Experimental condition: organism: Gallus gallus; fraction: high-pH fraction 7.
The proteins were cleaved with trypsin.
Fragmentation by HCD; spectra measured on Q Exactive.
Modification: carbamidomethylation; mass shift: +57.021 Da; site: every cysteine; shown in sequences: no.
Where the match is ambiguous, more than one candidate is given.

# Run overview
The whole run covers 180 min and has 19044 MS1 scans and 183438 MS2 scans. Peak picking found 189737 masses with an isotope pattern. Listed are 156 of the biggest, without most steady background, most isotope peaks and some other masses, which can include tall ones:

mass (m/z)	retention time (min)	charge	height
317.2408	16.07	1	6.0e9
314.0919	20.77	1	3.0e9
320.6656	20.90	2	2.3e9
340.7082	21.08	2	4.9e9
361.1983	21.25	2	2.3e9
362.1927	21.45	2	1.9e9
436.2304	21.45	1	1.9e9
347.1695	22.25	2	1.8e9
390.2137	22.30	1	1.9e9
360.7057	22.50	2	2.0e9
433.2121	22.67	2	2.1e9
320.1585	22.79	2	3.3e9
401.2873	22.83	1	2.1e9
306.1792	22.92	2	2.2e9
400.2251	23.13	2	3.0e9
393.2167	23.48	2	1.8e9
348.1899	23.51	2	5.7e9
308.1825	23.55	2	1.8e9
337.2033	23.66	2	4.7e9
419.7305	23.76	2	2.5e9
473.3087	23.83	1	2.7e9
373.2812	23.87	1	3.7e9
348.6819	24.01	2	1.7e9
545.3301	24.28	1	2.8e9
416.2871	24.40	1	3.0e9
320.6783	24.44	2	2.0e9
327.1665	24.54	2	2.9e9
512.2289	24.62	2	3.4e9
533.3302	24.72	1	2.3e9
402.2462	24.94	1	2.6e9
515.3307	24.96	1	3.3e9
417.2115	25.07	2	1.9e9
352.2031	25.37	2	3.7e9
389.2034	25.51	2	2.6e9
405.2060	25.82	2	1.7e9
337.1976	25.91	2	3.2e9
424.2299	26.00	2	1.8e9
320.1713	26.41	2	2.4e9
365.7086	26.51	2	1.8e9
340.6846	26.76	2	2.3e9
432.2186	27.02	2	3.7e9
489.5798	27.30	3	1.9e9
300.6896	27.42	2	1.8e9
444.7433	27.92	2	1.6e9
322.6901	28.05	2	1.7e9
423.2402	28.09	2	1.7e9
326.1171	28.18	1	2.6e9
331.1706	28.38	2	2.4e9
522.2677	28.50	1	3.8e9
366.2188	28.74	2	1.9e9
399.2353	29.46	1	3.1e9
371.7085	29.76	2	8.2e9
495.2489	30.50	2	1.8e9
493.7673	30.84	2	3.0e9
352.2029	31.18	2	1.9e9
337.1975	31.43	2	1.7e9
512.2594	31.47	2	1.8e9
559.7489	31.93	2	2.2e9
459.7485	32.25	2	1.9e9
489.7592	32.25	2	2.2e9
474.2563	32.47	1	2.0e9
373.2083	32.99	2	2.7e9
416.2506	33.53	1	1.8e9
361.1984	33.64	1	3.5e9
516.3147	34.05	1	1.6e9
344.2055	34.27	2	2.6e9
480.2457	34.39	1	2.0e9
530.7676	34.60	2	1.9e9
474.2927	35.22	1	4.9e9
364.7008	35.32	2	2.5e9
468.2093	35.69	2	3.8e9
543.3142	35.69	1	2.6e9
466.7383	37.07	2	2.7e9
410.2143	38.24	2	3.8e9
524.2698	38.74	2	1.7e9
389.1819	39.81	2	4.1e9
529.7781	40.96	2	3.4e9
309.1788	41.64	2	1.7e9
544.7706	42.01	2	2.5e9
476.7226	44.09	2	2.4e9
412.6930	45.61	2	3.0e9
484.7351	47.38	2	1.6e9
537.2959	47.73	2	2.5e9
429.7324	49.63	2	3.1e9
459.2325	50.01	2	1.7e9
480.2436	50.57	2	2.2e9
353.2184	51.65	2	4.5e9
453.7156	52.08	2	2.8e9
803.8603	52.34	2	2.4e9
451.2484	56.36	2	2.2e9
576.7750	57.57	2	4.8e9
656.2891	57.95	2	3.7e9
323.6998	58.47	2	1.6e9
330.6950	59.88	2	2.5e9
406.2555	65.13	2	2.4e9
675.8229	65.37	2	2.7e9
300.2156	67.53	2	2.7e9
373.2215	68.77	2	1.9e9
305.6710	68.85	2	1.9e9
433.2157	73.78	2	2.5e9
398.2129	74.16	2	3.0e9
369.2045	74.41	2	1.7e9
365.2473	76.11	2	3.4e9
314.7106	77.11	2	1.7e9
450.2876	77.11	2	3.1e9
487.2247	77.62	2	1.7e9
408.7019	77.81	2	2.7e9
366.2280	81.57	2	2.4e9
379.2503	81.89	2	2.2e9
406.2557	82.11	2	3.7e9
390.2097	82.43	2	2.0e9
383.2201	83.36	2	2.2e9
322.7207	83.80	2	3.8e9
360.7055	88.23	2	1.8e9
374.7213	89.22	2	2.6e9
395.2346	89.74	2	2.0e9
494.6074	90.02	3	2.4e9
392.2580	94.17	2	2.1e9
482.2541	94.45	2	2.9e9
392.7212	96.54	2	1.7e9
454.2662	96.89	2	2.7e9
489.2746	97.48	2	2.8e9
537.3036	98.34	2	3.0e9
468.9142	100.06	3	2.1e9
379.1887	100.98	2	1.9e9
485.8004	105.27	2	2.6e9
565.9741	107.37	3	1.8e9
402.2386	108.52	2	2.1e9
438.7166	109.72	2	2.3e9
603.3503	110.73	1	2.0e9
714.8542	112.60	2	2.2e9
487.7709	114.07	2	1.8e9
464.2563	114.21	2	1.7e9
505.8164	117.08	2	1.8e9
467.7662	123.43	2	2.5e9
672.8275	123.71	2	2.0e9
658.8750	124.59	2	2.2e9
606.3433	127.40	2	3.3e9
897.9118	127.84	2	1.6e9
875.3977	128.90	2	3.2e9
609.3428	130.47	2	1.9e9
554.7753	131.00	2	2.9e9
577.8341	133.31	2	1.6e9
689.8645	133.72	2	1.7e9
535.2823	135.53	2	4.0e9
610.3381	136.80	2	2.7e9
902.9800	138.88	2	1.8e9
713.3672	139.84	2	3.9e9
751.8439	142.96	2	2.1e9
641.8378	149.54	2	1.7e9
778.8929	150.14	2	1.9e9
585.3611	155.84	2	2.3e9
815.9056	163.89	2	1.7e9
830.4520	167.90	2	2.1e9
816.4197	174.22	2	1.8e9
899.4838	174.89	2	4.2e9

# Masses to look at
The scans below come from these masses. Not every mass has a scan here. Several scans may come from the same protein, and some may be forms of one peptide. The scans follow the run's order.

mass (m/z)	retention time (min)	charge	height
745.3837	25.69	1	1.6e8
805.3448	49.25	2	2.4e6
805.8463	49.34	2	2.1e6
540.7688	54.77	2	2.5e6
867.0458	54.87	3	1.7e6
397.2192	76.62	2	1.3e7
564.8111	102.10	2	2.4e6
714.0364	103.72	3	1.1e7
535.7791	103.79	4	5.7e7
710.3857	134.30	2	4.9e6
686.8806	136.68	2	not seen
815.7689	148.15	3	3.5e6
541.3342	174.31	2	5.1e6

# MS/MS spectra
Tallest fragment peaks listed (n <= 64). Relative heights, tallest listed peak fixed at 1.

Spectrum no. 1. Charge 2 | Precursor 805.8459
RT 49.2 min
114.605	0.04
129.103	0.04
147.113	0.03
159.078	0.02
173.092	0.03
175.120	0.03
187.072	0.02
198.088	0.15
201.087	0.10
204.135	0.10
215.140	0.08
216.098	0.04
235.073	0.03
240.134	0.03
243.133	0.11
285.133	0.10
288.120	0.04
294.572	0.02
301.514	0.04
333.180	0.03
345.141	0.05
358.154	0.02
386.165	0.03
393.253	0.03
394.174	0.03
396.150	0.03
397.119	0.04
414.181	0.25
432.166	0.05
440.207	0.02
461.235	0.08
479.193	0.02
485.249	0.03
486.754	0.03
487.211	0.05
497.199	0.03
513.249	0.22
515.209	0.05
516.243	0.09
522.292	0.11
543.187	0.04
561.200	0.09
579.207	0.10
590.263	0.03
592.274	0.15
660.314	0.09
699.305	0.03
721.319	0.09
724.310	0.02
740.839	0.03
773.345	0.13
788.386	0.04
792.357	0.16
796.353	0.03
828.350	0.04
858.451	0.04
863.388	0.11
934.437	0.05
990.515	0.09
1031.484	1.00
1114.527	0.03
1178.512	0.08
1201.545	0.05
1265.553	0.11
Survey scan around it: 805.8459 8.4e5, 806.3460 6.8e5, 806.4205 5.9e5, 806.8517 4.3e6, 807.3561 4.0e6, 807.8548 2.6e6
Fragment assignments: 147.113 [y1] | 204.135 [y2] | 333.180 [y3] | 461.235 [y5] | 592.274 [y6] | 721.319 [y7] | 792.357 [y8] | 863.388 [y9] | 934.437 [y10] | 1031.484 [y11] | 516.243 [y11^2] | 1178.512 [y12] | 1265.553 [y13] | 216.098 [b3] | 345.141 [b4] | 432.166 [b5] | 579.207 [b6] | 129.103 [y1-H2O] | 1114.527 [y12-CH4SO] | 1201.545 [y13-CH4SO] | 724.310 [y15-H2O^2] | 198.088 [b3-H2O] | 515.209 [b6-CH4SO] | 561.200 [b6-H2O] | 773.345 [parent-CH4SO^2] | 796.353 [parent-H2O^2] | 159.078 [int. SA] | 173.092 [int. AE-CO] | 187.072 [int. EG] | 201.087 [int. AE] | 235.073 [int. SM(ox)] | 240.134 [int. PAA] | 288.120 [int. SAE]
Shortlist:
- GSAESM(ox)PAAAEMGAEGK via the M+1 peak, probability 0.99

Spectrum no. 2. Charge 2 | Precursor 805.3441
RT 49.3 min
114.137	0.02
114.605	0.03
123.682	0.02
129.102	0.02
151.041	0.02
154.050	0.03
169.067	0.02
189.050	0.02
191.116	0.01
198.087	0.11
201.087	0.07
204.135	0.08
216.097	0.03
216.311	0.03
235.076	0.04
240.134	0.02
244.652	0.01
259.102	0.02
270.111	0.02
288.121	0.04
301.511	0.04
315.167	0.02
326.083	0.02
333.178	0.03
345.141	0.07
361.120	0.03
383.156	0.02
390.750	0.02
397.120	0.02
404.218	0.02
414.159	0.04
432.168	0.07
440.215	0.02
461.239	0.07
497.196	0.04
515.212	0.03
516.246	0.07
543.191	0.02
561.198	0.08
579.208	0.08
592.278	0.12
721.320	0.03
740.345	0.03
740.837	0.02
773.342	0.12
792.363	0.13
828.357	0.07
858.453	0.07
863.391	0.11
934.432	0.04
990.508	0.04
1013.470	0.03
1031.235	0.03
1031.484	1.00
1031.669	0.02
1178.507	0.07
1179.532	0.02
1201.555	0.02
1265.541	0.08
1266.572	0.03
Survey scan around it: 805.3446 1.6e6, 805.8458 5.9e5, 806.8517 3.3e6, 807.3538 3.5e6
Fragment assignments: 204.135 [y2] | 333.178 [y3] | 404.218 [y4] | 461.239 [y5] | 592.278 [y6] | 721.320 [y7] | 792.363 [y8] | 863.391 [y9] | 934.432 [y10] | 1031.484 [y11] | 516.246 [y11^2] | 1178.507 [y12] | 1265.541 [y13] | 216.097 [b3] | 345.141 [b4] | 432.168 [b5] | 579.208 [b6] | 129.102 [y1-H2O] | 315.167 [y3-H2O] | 1013.470 [y11-H2O] | 1201.555 [y13-CH4SO] | 198.087 [b3-H2O] | 414.159 [b5-H2O] | 515.212 [b6-CH4SO] | 561.198 [b6-H2O] | 201.087 [int. AE] | 235.076 [int. SM(ox)] | 240.134 [int. PAA] | 270.111 [int. SAE-H2O] | 288.121 [int. SAE] | 440.215 [int. PAAAE]
Shortlist:
- GSAESM(ox)PAAAEMGAEGK, probability 0.99

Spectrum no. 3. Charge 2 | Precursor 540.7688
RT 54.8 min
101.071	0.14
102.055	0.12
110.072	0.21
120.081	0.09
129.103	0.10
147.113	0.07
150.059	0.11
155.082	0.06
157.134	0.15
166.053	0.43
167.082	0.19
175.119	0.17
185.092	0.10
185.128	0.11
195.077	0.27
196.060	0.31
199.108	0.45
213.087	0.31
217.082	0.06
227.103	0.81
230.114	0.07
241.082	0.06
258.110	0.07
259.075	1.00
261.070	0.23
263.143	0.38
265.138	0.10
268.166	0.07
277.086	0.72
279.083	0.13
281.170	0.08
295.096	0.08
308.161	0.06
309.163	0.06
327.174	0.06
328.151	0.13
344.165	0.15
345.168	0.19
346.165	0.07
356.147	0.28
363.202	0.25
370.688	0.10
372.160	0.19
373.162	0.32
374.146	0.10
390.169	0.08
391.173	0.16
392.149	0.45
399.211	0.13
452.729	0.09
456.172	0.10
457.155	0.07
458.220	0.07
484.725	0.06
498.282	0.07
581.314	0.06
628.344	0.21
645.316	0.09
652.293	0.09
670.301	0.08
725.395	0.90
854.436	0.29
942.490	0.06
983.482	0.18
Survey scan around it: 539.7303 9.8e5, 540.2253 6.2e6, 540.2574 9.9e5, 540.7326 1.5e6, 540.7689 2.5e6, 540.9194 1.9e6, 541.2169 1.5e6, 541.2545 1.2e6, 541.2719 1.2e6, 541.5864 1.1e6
Fragment assignments: 175.119 [y1] | 628.344 [y5] | 725.395 [y6] | 363.202 [y6^2] | 854.436 [y7] | 983.482 [y8] | 227.103 [b2] | 356.147 [b3] | 199.108 [a2] | 328.151 [a3] | 102.055 [imm E]
Shortlist:
- PEEPPELNR, probability 0.99

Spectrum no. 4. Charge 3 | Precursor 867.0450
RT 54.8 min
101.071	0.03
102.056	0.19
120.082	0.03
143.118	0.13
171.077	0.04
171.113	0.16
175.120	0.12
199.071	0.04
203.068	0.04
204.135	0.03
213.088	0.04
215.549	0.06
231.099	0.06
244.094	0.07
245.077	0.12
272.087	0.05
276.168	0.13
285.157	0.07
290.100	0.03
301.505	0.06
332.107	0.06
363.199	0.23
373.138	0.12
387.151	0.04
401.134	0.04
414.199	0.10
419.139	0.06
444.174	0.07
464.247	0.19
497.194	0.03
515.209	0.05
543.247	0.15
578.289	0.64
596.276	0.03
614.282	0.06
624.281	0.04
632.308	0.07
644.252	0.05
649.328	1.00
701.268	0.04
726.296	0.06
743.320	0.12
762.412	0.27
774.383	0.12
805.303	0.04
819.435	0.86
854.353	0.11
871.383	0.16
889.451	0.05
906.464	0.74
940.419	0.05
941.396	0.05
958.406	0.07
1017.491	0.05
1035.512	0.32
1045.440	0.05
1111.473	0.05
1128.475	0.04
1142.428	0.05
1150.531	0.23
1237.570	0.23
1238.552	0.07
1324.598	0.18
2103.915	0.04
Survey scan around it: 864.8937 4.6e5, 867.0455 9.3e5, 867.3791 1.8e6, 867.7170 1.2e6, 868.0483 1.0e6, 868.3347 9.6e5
Fragment assignments: 175.120 [y1] | 276.168 [y2] | 363.199 [y3] | 464.247 [y4] | 578.289 [y5] | 649.328 [y6] | 762.412 [y7] | 819.435 [y8] | 906.464 [y9] | 1035.512 [y10] | 1150.531 [y11] | 1237.570 [y12] | 1324.598 [y13] | 171.113 [b2] | 285.157 [b3] | 414.199 [b4] | 543.247 [b5] | 614.282 [b6] | 743.320 [b7] | 871.383 [b8] | 958.406 [b9] | 1045.440 [b10] | 632.308 [y6-NH3] | 889.451 [y9-NH3] | 1017.491 [y10-H2O] | 596.276 [b6-H2O] | 726.296 [b7-NH3] | 854.353 [b8-NH3] | 941.396 [b9-NH3] | 1128.475 [b11-H2O] | 143.118 [a2] | 203.068 [int. SD] | 213.088 [int. TE-H2O] | 231.099 [int. TE] | 244.094 [int. NE] | 245.077 [int. DE] | 272.087 [int. SSD-H2O] | 290.100 [int. SSD] | 332.107 [int. SDE] | 373.138 [int. NEE] | 419.139 [int. ESSD] | 444.174 [int. ANEE] | 101.071 [imm Q] | 102.056 [imm E]
Shortlist:
- VANEEAEQSSTESSDESGLANTSTR, probability 0.99

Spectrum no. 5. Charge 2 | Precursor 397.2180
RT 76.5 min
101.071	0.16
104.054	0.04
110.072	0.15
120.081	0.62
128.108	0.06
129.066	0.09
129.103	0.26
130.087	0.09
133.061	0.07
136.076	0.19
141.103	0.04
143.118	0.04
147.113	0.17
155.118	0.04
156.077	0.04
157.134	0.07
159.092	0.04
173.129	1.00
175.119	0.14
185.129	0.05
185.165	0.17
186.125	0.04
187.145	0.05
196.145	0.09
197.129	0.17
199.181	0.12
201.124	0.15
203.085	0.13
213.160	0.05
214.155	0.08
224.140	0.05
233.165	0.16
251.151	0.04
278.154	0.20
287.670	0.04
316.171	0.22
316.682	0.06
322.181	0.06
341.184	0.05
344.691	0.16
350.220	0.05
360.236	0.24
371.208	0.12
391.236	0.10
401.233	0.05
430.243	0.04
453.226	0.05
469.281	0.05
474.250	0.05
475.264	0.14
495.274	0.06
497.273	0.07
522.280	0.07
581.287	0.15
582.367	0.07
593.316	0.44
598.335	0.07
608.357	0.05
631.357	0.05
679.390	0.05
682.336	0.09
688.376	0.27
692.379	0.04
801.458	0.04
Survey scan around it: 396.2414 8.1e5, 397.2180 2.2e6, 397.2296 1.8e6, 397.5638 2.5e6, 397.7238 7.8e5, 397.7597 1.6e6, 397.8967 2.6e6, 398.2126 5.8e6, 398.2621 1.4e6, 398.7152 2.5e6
Fragment assignments: 147.113 [y1] | 278.154 [y2] | 391.236 [y3] | 522.280 [y4] | 593.316 [y5] | 692.379 [y6] | 201.124 [b2] | 129.103 [y1-H2O] | 130.087 [y1-NH3] | 173.129 [a2] | 316.171 [int. AML] | 104.054 [imm M]
Shortlist:
- TVAMLMK, probability 0.99

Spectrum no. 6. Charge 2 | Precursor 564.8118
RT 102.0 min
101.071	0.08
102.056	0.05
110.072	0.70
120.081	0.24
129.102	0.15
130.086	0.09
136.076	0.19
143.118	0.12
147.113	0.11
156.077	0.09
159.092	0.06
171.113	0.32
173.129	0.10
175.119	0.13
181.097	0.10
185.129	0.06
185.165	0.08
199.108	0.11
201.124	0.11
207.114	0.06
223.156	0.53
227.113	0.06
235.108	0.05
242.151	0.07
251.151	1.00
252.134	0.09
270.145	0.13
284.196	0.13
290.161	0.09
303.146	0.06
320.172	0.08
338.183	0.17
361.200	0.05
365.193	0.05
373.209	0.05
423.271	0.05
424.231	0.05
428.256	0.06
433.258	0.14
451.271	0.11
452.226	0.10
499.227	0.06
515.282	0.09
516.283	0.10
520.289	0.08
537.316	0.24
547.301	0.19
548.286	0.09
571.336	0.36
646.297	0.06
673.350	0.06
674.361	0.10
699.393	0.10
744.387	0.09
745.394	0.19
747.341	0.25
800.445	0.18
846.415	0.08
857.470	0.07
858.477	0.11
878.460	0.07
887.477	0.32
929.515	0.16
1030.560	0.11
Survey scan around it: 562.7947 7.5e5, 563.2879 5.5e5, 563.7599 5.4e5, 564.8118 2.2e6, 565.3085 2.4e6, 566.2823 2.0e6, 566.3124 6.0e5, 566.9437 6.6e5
Fragment assignments: 175.119 [y1] | 361.200 [y2] | 571.336 [y4] | 699.393 [y5] | 800.445 [y6] | 887.477 [y7] | 242.151 [b3] | 520.289 [y9-H2O^2] | 101.071 [a2] | 159.092 [imm W]
Shortlist:
- AGLSTQPIWR, probability 0.95

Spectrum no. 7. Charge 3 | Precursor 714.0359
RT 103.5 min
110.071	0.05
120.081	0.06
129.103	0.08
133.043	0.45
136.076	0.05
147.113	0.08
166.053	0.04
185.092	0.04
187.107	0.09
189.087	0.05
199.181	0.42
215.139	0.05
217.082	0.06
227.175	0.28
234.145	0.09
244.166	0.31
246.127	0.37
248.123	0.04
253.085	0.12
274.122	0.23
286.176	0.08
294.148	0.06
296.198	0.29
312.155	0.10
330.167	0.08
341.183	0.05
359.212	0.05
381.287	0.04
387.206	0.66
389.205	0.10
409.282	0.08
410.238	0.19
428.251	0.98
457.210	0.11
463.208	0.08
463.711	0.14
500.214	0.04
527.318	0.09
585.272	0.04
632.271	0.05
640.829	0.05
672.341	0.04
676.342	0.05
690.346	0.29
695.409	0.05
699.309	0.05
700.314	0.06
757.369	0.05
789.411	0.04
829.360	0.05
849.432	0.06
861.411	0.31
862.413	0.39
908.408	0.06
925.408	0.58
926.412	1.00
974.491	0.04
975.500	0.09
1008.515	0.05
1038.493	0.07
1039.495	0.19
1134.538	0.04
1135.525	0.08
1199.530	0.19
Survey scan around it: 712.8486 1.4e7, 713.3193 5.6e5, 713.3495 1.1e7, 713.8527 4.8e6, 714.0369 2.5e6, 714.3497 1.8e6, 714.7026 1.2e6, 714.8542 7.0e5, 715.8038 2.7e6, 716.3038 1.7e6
Fragment assignments: 147.113 [y1] | 234.145 [y2] | 690.346 [y6] | 789.411 [y7] | 757.369 [y14^2] | 849.432 [y16^2] | 217.082 [b2] | 330.167 [b3] | 640.829 [b12^2] | 676.342 [b13^2] | 129.103 [y1-H2O] | 672.341 [y6-H2O] | 312.155 [b3-H2O] | 189.087 [a2] | 110.071 [imm H] | 120.081 [imm F]
Shortlist:
- DTLLALHQHGGHAVPPFDSK, probability 0.90

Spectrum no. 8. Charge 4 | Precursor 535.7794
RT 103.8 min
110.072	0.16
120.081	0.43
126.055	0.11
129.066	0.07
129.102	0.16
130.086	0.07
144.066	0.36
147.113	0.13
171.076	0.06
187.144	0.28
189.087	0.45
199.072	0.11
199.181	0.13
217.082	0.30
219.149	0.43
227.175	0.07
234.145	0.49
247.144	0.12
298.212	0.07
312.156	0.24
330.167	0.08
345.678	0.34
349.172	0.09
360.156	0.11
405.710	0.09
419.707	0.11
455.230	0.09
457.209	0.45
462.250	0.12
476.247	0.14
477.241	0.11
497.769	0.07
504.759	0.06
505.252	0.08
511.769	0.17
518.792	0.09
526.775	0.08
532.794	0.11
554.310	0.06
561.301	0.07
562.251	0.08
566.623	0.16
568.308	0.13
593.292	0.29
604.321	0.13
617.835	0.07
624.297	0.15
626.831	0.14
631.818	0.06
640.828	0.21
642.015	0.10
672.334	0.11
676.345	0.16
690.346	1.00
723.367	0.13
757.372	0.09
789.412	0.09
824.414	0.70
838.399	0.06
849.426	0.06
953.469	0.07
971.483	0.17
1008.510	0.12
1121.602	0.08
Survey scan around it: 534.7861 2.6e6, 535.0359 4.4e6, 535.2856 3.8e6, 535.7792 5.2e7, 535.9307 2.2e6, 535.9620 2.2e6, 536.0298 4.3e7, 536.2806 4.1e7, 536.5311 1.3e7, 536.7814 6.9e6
Same neutral mass as scan 7, at another charge and at about the same time. Recurring here: scan 7's b12^2, b13^2, y1, y2, y6, y7, y14^2 and y16^2.
Fragment assignments: 147.113 [y1] | 234.145 [y2] | 349.172 [y3] | 593.292 [y5] | 690.346 [y6] | 345.678 [y6^2] | 789.412 [y7] | 757.372 [y14^2] | 505.252 [y14^3] | 849.426 [y16^2] | 566.623 [y16^3] | 604.321 [y17^3] | 642.015 [y18^3] | 217.082 [b2] | 330.167 [b3] | 640.828 [b12^2] | 676.345 [b13^2] | 129.102 [y1-H2O] | 130.086 [y1-NH3] | 672.334 [y6-H2O] | 199.072 [b2-H2O] | 312.156 [b3-H2O] | 631.818 [b12-H2O^2] | 189.087 [a2] | 199.181 [int. LL-CO] | 227.175 [int. LL] | 298.212 [int. LLA] | 360.156 [int. PFD] | 457.209 [int. PPFD] | 110.072 [imm H] | 120.081 [imm F]
Shortlist:
- DTLLALHQHGGHAVPPFDSK, probability 0.99

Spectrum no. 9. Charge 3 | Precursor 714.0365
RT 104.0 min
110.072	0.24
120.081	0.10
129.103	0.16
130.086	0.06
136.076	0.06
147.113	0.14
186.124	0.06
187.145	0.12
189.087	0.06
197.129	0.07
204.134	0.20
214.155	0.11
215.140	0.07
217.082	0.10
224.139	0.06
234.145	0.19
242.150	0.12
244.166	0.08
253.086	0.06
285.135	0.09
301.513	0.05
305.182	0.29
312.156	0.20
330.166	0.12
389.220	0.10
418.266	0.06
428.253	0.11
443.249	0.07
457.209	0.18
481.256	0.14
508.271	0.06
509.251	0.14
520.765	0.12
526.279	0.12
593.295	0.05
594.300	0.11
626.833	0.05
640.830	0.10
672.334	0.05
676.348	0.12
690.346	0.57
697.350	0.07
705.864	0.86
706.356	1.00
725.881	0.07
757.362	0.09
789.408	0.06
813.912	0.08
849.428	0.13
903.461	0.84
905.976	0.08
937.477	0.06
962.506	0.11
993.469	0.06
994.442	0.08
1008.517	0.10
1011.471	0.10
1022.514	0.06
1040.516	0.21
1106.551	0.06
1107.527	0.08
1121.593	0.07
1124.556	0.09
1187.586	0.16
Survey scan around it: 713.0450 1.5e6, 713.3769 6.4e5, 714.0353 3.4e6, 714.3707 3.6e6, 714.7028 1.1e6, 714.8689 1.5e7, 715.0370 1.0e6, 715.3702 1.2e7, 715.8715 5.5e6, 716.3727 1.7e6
Same neutral mass as scan 8, in a different charge state and at about the same time. The peaks in common include that scan's b13^2, y1, y2, y5, y6, y7, y14^2 and y16^2.
Fragment assignments: 147.113 [y1] | 234.145 [y2] | 593.295 [y5] | 690.346 [y6] | 789.408 [y7] | 757.362 [y14^2] | 813.912 [y15^2] | 849.428 [y16^2] | 905.976 [y17^2] | 962.506 [y18^2] | 217.082 [b2] | 330.166 [b3] | 443.249 [b4] | 640.830 [b12^2] | 676.348 [b13^2] | 725.881 [b14^2] | 129.103 [y1-H2O] | 130.086 [y1-NH3] | 672.334 [y6-H2O] | 312.156 [b3-H2O] | 189.087 [a2] | 457.209 [int. PPFD] | 110.072 [imm H] | 120.081 [imm F]
Shortlist:
- DTLLALHQHGGHAVPPFDSK, probability 0.99

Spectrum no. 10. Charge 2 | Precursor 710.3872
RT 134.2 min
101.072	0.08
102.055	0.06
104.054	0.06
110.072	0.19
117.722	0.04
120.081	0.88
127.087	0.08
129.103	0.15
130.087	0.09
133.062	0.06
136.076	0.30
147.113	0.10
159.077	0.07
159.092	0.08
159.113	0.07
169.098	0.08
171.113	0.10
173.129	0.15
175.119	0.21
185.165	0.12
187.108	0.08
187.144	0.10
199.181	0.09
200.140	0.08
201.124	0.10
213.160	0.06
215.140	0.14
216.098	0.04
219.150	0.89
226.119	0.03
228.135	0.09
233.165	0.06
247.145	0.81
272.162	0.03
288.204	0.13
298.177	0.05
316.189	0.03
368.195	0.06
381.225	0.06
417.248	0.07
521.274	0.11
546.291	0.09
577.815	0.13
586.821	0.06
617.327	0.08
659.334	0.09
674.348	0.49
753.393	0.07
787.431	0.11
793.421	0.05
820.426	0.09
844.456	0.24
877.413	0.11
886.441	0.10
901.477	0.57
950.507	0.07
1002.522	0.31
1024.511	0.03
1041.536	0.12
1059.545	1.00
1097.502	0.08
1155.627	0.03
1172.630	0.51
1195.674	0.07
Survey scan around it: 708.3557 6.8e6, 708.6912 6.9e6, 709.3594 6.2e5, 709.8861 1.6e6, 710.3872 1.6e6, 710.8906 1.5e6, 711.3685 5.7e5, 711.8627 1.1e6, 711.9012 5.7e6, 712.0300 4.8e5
Fragment assignments: 175.119 [y1] | 288.204 [y2] | 546.291 [y4] | 617.327 [y5] | 674.348 [y6] | 787.431 [y7] | 844.456 [y8] | 901.477 [y9] | 1059.545 [y11] | 1172.630 [y12] | 586.821 [y12^2] | 247.145 [b2] | 417.248 [b4] | 1002.522 [b11] | 1041.536 [y11-H2O] | 521.274 [y11-H2O^2] | 577.815 [y12-H2O^2] | 219.150 [a2] | 159.077 [int. GT] | 171.113 [int. IG] | 185.165 [int. VI-CO] | 213.160 [int. VI] | 216.098 [int. GTG] | 228.135 [int. GGL] | 272.162 [int. IGT] | 102.055 [imm E] | 120.081 [imm F]
Shortlist:
- FVIGTGGLGAEELR via the M+1 peak, probability 0.99

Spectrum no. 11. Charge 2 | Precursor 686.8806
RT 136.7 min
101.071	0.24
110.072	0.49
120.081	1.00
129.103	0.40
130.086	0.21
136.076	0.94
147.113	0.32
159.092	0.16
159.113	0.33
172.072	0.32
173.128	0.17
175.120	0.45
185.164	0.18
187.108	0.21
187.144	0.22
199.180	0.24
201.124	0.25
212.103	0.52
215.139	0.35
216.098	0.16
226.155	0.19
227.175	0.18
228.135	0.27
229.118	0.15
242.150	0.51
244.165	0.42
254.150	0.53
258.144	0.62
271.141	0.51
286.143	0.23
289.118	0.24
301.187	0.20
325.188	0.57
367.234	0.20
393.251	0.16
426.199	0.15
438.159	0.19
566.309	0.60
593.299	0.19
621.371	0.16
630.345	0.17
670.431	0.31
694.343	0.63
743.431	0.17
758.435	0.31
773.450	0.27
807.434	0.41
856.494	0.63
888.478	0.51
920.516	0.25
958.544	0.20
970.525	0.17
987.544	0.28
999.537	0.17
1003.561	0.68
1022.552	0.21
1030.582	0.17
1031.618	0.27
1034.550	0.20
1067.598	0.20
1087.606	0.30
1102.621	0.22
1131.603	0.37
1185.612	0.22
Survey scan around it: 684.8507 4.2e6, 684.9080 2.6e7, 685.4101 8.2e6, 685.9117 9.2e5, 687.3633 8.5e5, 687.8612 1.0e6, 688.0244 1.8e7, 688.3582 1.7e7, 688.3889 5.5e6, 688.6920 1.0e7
Fragment assignments: 147.113 [y1] | 593.299 [y5] | 694.343 [y6] | 807.434 [y7] | 920.516 [y8] | 1034.550 [y9] | 1131.603 [y10] | 566.309 [y10^2] | 242.150 [b3] | 129.103 [y1-H2O] | 130.086 [y1-NH3] | 630.345 [y6-CH4SO] | 743.431 [y7-CH4SO] | 101.071 [a2]
Shortlist:
- AGIPNLITADM(ox)IK, probability 0.99

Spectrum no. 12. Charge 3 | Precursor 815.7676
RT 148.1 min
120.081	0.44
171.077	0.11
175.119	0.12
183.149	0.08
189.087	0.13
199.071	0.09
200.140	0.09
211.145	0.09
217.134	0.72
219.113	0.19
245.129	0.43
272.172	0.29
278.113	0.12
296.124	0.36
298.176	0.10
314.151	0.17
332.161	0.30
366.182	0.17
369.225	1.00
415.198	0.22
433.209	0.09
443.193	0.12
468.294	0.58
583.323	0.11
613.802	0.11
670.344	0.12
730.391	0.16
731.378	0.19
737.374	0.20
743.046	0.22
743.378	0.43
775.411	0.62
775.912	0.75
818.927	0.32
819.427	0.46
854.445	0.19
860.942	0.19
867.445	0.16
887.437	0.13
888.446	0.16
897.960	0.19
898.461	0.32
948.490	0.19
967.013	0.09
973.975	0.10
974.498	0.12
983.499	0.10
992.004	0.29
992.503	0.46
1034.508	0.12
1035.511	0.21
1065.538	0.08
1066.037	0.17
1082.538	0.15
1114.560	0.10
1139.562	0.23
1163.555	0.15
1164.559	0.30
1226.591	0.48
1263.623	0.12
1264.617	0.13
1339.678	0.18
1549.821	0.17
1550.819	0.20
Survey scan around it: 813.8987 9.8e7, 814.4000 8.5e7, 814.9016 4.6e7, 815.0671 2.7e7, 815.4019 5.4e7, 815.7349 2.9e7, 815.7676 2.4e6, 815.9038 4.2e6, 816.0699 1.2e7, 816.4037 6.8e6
Fragment assignments: 175.119 [y1] | 854.445 [y7] | 983.499 [y8] | 967.013 [y17^2] | 860.942 [b16^2] | 200.140 [a2] | 120.081 [imm F]
Shortlist:
- QVN(deam)GILVPNGFPKPEEPPELNR, probability 0.25
- QVNGILVPNGFPKPEEPPELNR via the M+1 peak, probability 0.20
- something else, probability 0.55

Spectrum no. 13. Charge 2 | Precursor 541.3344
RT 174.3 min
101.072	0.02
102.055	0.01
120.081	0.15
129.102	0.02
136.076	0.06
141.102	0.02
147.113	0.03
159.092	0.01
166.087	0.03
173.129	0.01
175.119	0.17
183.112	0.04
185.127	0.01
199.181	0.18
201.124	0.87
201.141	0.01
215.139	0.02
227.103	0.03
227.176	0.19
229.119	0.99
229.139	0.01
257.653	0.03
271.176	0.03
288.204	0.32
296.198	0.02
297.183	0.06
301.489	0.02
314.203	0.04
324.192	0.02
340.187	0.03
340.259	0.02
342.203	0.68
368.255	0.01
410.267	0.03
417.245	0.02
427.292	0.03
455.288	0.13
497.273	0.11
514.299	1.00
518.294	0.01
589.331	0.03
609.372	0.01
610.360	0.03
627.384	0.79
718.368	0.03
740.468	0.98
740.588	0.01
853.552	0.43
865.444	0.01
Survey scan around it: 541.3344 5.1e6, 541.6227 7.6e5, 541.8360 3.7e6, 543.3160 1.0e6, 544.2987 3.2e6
Fragment assignments: 175.119 [y1] | 288.204 [y2] | 417.245 [y3] | 514.299 [y4] | 257.653 [y4^2] | 627.384 [y5] | 740.468 [y6] | 853.552 [y7] | 229.119 [b2] | 342.203 [b3] | 455.288 [b4] | 271.176 [y2-NH3] | 497.273 [y4-NH3] | 609.372 [y5-H2O] | 610.360 [y5-NH3] | 324.192 [b3-H2O] | 201.124 [a2] | 427.292 [a4] | 199.181 [int. LL-CO] | 227.103 [int. PE] | 227.176 [int. LL] | 340.187 [int. LPE] | 340.259 [int. LLL] | 102.055 [imm E]
Shortlist:
- DLLLLPELR, probability 0.98

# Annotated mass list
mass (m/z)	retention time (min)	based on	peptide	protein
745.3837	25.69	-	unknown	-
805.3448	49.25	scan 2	GSAESM(ox)PAAAEMGAEGK	IRF2BP2
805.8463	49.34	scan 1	GSAESM(ox)PAAAEMGAEGK via the M+1 peak	IRF2BP2
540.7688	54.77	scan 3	PEEPPELNR	IRF2BP2
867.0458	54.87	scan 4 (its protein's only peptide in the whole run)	VANEEAEQSSTESSDESGLANTSTR	TRPC4AP (rests on one peptide)
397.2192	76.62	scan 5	TVAMLMK	MTHFD2 (or a close relative)
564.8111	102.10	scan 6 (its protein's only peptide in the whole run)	AGLSTQPIWR	LRRC41 (rests on one peptide)
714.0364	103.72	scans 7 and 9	DTLLALHQHGGHAVPPFDSK	IRF2BP2
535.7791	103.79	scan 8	DTLLALHQHGGHAVPPFDSK	IRF2BP2
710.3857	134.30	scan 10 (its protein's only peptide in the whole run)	FVIGTGGLGAEELR via the M+1 peak	B3GALT6 (rests on one peptide)
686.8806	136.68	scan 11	AGIPNLITADM(ox)IK	MTHFD2
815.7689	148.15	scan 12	QVN(deam)GILVPNGFPKPEEPPELNR (only a guess)	IRF2BP2, if the peptide is right
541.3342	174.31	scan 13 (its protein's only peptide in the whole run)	DLLLLPELR	B3GALT6 (rests on one peptide)

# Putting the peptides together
- Scans 1, 2, 3, 7, 8 and 9: 3 peptides of Interferon regulatory factor 2 binding protein 2 (IRF2BP2, A0A8V0XZF3). These scans cover residues 147-155, 260-276 and 293-312 of its 574 residues. Scan 12 may belong here too.
- Scans 5 and 11: 2 peptides of Bifunctional methylenetetrahydrofolate dehydrogenase/cyclohydrolase, mitochondrial (MTHFD2, Q5ZKA5). These scans cover residues 249-261 and 311-317 of its 337 residues. 1 of the peptides could also come from a close relative.
- Scans 10 and 13: 2 peptides of Hexosyltransferase (B3GALT6, A0A8V0ZK44). These scans cover residues 112-125 and 136-144 of its 344 residues.